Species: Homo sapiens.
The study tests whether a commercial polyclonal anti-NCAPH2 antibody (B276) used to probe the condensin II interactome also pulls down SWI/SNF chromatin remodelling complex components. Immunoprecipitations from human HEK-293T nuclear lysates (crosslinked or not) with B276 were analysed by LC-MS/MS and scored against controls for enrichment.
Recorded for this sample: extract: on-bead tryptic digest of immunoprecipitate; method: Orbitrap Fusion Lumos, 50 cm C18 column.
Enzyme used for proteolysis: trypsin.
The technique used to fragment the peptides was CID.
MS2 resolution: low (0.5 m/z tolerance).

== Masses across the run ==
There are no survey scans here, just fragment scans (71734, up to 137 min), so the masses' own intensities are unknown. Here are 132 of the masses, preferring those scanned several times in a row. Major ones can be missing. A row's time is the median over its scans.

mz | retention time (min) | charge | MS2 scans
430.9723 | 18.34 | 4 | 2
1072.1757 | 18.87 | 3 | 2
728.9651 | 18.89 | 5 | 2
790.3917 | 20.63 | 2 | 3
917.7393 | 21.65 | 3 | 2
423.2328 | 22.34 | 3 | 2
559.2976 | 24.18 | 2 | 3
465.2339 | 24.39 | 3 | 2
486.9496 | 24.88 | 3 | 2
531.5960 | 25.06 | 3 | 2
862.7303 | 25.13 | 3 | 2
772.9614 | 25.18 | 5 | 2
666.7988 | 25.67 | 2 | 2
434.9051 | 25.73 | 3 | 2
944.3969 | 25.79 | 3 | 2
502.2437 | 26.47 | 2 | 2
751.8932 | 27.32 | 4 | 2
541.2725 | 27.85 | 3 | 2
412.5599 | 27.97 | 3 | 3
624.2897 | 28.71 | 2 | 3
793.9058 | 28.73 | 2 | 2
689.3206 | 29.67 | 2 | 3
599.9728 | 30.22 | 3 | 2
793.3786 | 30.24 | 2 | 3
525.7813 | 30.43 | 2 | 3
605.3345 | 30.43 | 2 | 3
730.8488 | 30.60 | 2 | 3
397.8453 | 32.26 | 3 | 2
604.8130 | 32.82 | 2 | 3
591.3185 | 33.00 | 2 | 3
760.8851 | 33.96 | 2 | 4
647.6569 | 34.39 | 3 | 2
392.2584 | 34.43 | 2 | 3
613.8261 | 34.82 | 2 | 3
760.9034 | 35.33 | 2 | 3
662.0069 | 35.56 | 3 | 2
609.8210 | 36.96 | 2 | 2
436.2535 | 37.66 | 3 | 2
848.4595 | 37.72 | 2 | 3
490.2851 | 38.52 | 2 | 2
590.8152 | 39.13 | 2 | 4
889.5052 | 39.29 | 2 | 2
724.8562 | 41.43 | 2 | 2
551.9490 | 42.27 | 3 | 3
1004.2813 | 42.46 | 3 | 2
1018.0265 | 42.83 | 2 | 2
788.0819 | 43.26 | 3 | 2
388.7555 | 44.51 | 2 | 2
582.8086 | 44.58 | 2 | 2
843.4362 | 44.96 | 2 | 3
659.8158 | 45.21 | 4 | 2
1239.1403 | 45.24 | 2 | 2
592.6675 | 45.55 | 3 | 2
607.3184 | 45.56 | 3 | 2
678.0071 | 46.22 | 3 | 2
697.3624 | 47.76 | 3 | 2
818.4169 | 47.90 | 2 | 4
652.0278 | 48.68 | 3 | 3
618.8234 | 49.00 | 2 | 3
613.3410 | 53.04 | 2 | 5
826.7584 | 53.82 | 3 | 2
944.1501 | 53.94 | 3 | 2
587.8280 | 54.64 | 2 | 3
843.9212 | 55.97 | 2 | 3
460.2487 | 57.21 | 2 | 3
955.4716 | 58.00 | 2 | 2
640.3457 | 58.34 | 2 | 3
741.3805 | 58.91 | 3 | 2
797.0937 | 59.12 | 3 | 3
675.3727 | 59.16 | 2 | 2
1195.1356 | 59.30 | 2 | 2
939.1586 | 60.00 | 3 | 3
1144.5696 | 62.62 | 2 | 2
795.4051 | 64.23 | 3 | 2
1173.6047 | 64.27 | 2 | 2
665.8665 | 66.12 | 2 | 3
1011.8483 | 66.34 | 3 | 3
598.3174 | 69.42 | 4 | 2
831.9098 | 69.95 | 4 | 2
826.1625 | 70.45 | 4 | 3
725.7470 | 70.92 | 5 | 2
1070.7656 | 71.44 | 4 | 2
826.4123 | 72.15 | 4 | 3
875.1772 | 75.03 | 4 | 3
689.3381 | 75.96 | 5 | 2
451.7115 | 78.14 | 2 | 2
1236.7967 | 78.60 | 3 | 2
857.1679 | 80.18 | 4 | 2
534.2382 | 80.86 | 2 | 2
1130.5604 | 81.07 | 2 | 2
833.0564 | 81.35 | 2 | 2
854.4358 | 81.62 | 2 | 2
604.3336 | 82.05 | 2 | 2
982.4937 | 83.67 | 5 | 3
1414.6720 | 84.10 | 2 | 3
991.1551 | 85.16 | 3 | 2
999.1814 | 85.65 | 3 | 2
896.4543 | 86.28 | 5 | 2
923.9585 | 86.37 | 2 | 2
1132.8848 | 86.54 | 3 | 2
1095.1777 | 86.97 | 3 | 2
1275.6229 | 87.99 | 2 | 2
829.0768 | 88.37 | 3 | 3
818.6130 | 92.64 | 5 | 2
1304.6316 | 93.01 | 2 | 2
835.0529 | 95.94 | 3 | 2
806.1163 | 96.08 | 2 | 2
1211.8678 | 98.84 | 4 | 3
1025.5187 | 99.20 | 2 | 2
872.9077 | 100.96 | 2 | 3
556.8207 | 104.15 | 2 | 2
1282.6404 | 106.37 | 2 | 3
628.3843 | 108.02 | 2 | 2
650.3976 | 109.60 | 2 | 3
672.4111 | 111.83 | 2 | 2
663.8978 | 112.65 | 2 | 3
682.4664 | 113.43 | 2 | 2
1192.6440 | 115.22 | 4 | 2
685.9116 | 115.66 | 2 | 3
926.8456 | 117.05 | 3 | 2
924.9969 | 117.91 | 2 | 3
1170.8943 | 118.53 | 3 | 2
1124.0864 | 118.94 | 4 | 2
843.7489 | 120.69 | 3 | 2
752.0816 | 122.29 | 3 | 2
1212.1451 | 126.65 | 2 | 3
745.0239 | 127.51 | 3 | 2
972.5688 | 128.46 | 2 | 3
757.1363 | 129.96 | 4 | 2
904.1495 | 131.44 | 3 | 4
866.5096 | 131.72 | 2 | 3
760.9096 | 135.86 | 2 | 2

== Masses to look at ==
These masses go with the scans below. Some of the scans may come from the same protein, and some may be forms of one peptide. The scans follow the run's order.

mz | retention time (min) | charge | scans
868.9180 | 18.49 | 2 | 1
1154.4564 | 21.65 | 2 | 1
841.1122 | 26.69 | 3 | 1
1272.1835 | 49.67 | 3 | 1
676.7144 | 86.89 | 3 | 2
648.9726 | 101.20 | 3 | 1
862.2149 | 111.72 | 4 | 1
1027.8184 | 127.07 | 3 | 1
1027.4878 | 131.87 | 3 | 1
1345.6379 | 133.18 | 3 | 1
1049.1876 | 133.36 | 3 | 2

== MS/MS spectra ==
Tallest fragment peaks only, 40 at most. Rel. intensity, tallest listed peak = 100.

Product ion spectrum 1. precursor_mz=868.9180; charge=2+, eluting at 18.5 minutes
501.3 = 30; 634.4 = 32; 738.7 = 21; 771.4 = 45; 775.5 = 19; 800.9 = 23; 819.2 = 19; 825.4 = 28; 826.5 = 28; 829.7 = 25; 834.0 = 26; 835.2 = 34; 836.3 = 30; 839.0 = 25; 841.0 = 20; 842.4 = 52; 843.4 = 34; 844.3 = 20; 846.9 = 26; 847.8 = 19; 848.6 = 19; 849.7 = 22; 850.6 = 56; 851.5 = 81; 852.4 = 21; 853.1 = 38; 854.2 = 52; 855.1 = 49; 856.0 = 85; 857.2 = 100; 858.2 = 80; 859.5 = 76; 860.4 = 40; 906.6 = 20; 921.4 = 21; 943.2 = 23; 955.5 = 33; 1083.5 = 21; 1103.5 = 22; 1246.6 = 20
Interpreted peaks:
634.4	y6
738.7	y13++
771.4	y7
825.4	y8-NH3
842.4	y8
843.4	y8 isotope
859.5	prec-H2O++
955.5	y9
1083.5	y10
1103.5	b9
1246.6	y11
What it could be:
* FNQTYQLAHGTAEEK	very high, 99%
From: Tubulin--tyrosine ligase-like protein 12 (TTLL12, Q14166)

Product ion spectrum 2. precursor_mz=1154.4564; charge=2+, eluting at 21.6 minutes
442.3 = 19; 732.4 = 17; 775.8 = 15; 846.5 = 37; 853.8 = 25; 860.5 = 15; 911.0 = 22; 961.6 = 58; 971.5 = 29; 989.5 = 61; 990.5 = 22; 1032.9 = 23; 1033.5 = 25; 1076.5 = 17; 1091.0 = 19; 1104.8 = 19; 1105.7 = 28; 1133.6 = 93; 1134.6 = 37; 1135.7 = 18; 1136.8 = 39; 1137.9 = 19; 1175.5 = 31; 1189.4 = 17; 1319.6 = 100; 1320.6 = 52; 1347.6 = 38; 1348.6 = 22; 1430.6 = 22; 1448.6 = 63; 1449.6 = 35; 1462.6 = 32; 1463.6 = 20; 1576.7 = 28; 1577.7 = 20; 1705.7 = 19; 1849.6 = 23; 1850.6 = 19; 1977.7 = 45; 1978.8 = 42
Interpreted peaks:
442.3	y4-NH3
732.4	b7
846.5	y7
853.8	y14++
860.5	b8
911.0	y15++
961.6	y8
971.5	b9-H2O
989.5	b9
990.5	b9 isotope
1032.9	y17++
1076.5	y9
1133.6	y10
1134.6	y10 isotope
1175.5	b10
1319.6	y11
1320.6	y11 isotope
1347.6	b12
1348.6	b12 isotope
1430.6	y12-H2O
1448.6	y12
1449.6	y12 isotope
1462.6	b13
1463.6	b13 isotope
1576.7	y13
1577.7	y13 isotope
1705.7	y14
1849.6	b16
1850.6	b16 isotope
1977.7	b17
1978.8	b17 isotope
What it could be:
* GADEDDEKEWGDDEEEQPSK	very high, 99%
From: Spliceosome associated factor 3, U4/U6 recycling protein (SART3, Q15020)

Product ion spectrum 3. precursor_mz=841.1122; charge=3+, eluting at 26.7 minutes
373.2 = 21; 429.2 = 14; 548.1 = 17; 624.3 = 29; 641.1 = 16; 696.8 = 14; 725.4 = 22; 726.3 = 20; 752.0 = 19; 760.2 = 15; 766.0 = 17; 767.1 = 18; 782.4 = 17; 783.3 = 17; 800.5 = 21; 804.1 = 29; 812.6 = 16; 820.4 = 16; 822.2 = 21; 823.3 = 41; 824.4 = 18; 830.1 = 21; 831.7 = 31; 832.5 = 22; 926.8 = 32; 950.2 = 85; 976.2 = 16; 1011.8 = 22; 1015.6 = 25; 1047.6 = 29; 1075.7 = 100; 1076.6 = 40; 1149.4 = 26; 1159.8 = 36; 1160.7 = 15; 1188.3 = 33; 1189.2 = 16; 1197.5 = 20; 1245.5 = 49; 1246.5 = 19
Interpreted peaks:
429.2	y5
548.1	b10++
641.1	b12++
725.4	b6-NH3
782.4	y9-NH3
812.6	b15++
926.8	b17++
976.2	b18++
1011.8	b19++
1075.7	b21++
1159.8	b23++
1188.3	b24++
What it could be:
* RRVENSIPAAGETQNVEVAAGPAGK	high, 90%
From: Spliceosome associated factor 3, U4/U6 recycling protein (SART3, Q15020)

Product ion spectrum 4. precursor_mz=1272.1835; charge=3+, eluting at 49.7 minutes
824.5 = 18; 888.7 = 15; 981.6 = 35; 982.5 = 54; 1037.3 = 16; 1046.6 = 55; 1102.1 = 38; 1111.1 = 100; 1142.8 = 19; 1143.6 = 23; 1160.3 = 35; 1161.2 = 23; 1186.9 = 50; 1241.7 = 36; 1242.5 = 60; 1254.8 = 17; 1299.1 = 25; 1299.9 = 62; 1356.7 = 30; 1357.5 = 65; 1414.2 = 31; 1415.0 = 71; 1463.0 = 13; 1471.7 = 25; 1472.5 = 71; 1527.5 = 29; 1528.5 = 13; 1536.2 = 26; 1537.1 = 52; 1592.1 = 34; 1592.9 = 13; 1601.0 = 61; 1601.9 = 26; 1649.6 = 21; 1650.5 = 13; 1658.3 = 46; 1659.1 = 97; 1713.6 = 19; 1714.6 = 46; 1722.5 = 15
Interpreted peaks:
888.7	y15++
981.6	y17++ or y25+++
1160.3	y20++
1241.7	y21++
1299.1	y22++
1356.7	y23++
1414.2	y24++
1471.7	y25++
1472.5	b24++
1536.2	y26++
1601.0	y27++
1658.3	y28++
1722.5	y29++
What it could be:
* EEIQDEEDDDDYVEEGEEEEEEEEGGLRGEKR	high, 90%
From: Acidic leucine-rich nuclear phosphoprotein 32 family member E (ANP32E, Q9BTT0)

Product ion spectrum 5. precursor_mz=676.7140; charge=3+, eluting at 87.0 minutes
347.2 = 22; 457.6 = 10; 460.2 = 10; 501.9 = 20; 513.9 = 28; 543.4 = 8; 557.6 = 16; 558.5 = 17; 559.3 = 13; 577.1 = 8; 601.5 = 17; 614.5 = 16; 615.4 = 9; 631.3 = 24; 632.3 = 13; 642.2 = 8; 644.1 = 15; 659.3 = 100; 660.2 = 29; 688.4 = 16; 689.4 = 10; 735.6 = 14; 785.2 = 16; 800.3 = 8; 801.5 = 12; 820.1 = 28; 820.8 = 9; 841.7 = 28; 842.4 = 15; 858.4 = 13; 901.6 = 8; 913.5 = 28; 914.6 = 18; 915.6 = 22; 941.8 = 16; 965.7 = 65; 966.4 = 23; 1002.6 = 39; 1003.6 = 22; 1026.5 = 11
Interpreted peaks:
347.2	y3
460.2	y4
501.9	y10++
513.9	b9++
557.6	b10++
558.5	y11++
577.1	b11-H2O++
614.5	b12++
688.4	y6
735.6	b14++
785.2	b15++
800.3	b7
801.5	y7
841.7	b16++
858.4	y8
913.5	b8
914.6	b8 isotope
915.6	y9
941.8	b18++ or y18-H2O++
1002.6	y10
1003.6	y10 isotope
1026.5	b9
What it could be:
* KLELSDNIISGGLEVLAEK	very high, 99%
From: Acidic leucine-rich nuclear phosphoprotein 32 family member E (ANP32E, Q9BTT0)

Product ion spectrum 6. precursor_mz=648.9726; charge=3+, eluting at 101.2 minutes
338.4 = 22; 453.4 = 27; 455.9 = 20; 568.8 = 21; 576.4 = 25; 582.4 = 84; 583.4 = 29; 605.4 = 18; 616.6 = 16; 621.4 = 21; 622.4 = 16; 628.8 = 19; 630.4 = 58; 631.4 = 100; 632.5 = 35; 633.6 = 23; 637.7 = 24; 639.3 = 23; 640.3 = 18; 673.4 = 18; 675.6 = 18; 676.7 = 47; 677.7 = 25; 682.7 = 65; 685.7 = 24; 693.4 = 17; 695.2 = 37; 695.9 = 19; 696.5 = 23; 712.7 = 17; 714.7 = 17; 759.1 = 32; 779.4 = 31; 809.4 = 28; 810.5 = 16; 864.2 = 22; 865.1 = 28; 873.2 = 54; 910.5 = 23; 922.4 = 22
Interpreted peaks:
338.4	y2
453.4	y3
455.9	y7++
568.8	b10++
576.4	b5
582.4	y4
583.4	y4 isotope
673.4	b6-NH3 or b12-H2O++
682.7	b12++
685.7	y11++
695.2	y5
759.1	y12++
809.4	y6
810.5	y6 isotope
873.2	y14++
910.5	y7
922.4	b8
What it could be:
* SLDLFNCEITNLEDYR	high, 90%
From: Acidic leucine-rich nuclear phosphoprotein 32 family member E (ANP32E, Q9BTT0)

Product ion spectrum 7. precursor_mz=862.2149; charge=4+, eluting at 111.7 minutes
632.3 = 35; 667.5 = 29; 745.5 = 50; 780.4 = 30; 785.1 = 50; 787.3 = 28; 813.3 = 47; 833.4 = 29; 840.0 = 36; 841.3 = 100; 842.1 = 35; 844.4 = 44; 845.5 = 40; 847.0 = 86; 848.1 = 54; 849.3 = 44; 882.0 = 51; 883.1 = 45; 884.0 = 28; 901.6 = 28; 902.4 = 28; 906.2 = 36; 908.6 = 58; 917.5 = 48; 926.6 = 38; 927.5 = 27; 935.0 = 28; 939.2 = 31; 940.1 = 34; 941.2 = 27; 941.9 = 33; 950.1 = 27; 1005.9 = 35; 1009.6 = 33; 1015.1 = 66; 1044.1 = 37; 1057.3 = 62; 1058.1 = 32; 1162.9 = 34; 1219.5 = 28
Interpreted peaks:
632.3	y6
667.5	y12++
745.5	y7
785.1	b15++
813.3	b23+++
901.6	b25+++
908.6	y8
941.9	b18++
1005.9	b19++
1009.6	y9
1057.3	b20++
1162.9	b22++
1219.5	b23++
What it could be:
* KLELSDNIISGGLEVLAEKCPNLTYLNLSGNK	high, 90%
From: Acidic leucine-rich nuclear phosphoprotein 32 family member E (ANP32E, Q9BTT0)

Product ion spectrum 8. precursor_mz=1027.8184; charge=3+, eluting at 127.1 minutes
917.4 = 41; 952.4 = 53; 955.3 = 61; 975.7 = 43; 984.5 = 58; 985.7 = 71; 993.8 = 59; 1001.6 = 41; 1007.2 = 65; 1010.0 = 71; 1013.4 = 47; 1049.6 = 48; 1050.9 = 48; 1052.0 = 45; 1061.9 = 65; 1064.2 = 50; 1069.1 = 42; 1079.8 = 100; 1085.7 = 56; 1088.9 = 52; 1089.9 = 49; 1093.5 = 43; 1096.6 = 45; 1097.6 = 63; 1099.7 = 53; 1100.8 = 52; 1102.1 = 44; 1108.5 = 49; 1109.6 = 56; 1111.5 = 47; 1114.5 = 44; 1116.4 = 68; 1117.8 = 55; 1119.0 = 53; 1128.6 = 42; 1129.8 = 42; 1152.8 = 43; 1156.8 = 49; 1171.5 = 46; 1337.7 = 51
Interpreted peaks: none
What it could be: unknown

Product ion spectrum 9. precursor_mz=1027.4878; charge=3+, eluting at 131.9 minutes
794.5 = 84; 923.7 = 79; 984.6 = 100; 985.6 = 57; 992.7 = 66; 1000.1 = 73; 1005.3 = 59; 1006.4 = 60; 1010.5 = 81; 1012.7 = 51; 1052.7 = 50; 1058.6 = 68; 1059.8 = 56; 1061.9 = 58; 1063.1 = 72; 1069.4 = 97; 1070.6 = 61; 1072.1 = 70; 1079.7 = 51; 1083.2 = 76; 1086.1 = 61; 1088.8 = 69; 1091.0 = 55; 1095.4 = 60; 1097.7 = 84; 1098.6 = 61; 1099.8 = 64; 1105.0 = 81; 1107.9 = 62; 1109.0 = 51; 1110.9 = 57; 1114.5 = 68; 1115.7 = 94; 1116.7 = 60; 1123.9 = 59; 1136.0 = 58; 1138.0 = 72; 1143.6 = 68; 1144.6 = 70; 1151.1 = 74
Interpreted peaks:
794.5	y7
923.7	y8
984.6	b9
985.6	b9 isotope
992.7	y18++
1097.7	b10
What it could be:
* SPEEVTELVLDNCLCVNGEIEGLNDTFK	low, 60%
From: Acidic leucine-rich nuclear phosphoprotein 32 family member E (ANP32E, Q9BTT0), if the peptide is right

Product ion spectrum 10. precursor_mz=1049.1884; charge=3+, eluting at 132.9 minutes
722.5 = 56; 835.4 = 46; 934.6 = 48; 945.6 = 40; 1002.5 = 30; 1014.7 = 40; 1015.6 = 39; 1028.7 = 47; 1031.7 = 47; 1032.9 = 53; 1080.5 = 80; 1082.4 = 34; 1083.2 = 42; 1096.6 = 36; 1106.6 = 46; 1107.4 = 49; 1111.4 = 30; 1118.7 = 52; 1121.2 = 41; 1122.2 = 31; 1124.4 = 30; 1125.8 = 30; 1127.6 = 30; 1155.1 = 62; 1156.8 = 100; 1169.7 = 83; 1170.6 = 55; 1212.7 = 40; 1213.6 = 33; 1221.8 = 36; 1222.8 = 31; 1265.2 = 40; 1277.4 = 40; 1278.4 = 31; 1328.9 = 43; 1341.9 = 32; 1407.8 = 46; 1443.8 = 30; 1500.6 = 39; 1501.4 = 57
Interpreted peaks:
722.5	y5
835.4	y6
934.6	y7
1014.7	b19++
1106.6	b21++
1118.7	y9
1212.7	b23++
1277.4	b24++
1341.9	b25++
1443.8	b13
1500.6	b27++
What it could be:
* MANLMGIEFHGELPSTEAVALVLEEMWK	high, 90%
From: Tubulin--tyrosine ligase-like protein 12 (TTLL12, Q14166)

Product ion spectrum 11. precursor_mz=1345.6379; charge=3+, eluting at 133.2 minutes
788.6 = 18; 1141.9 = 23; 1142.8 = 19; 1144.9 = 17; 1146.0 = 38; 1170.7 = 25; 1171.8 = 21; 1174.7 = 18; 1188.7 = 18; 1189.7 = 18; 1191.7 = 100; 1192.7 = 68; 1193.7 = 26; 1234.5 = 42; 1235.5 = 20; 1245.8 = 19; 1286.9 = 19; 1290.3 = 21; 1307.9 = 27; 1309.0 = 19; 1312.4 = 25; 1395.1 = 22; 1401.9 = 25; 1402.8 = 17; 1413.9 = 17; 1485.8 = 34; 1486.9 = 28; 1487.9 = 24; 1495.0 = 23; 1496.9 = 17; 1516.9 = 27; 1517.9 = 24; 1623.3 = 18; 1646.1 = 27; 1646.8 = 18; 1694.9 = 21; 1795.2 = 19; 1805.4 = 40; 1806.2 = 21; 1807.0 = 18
Interpreted peaks:
1170.7	y19++
1174.7	b10
1191.7	y10
1192.7	y10 isotope
1245.8	b11
1307.9	b22-H2O++
1395.1	y23++
1401.9	y12
1402.8	y12 isotope
1485.8	y25-H2O++
1495.0	y25++
1516.9	y13
1517.9	y13 isotope
1646.1	y14
1805.4	b31++
What it could be:
* QLAIPLYDMEATFAEYEEWSEDPIPESVIQNYNK as its M+2 isotope	moderate, 70%
* QLAIPLYDMEATFAEYEEWSEDPIPESVIQNYN[Deamidated]K as its M+1 isotope	very low, 10%
* QLAIPLYDMEATFAEYEEWSEDPIPESVIQN[Deamidated]YNK as its M+1 isotope	very low, 5%
The 1 Da shift has two readings: isotope or deamidation.
From: Spliceosome associated factor 3, U4/U6 recycling protein (SART3, Q15020)

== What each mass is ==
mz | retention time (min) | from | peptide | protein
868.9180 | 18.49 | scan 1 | FNQTYQLAHGTAEEK | TTLL12
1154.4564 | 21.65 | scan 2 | GADEDDEKEWGDDEEEQPSK | SART3
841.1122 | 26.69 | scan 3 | RRVENSIPAAGETQNVEVAAGPAGK | SART3
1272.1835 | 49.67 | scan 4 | EEIQDEEDDDDYVEEGEEEEEEEEGGLRGEKR | ANP32E
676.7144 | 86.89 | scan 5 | KLELSDNIISGGLEVLAEK | ANP32E
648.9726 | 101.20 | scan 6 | SLDLFNCEITNLEDYR | ANP32E
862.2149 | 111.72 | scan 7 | KLELSDNIISGGLEVLAEKCPNLTYLNLSGNK | ANP32E
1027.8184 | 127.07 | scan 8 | unknown | -
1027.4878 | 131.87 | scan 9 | SPEEVTELVLDNCLCVNGEIEGLNDTFK (uncertain) | ANP32E, if the peptide is right
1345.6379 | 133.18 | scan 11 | QLAIPLYDMEATFAEYEEWSEDPIPESVIQNYNK as its M+2 isotope (uncertain) | SART3
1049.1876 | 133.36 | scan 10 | MANLMGIEFHGELPSTEAVALVLEEMWK | TTLL12

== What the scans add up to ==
- Scans 1 and 10: 2 peptides of Tubulin--tyrosine ligase-like protein 12 (TTLL12, Q14166). These scans cover residues 145-187 of its 644 residues.
- Scans 2, 3 and 11: 3 peptides of Spliceosome associated factor 3, U4/U6 recycling protein (SART3, Q15020). These scans cover residues 254-287, 624-643 and 645-669 of its 963 residues.
- Scans 4, 5, 6 and 7: 4 peptides of Acidic leucine-rich nuclear phosphoprotein 32 family member E (ANP32E, Q9BTT0). These scans cover residues 68-99, 117-132 and 224-255 of its 268 residues. Scan 9 may belong here too.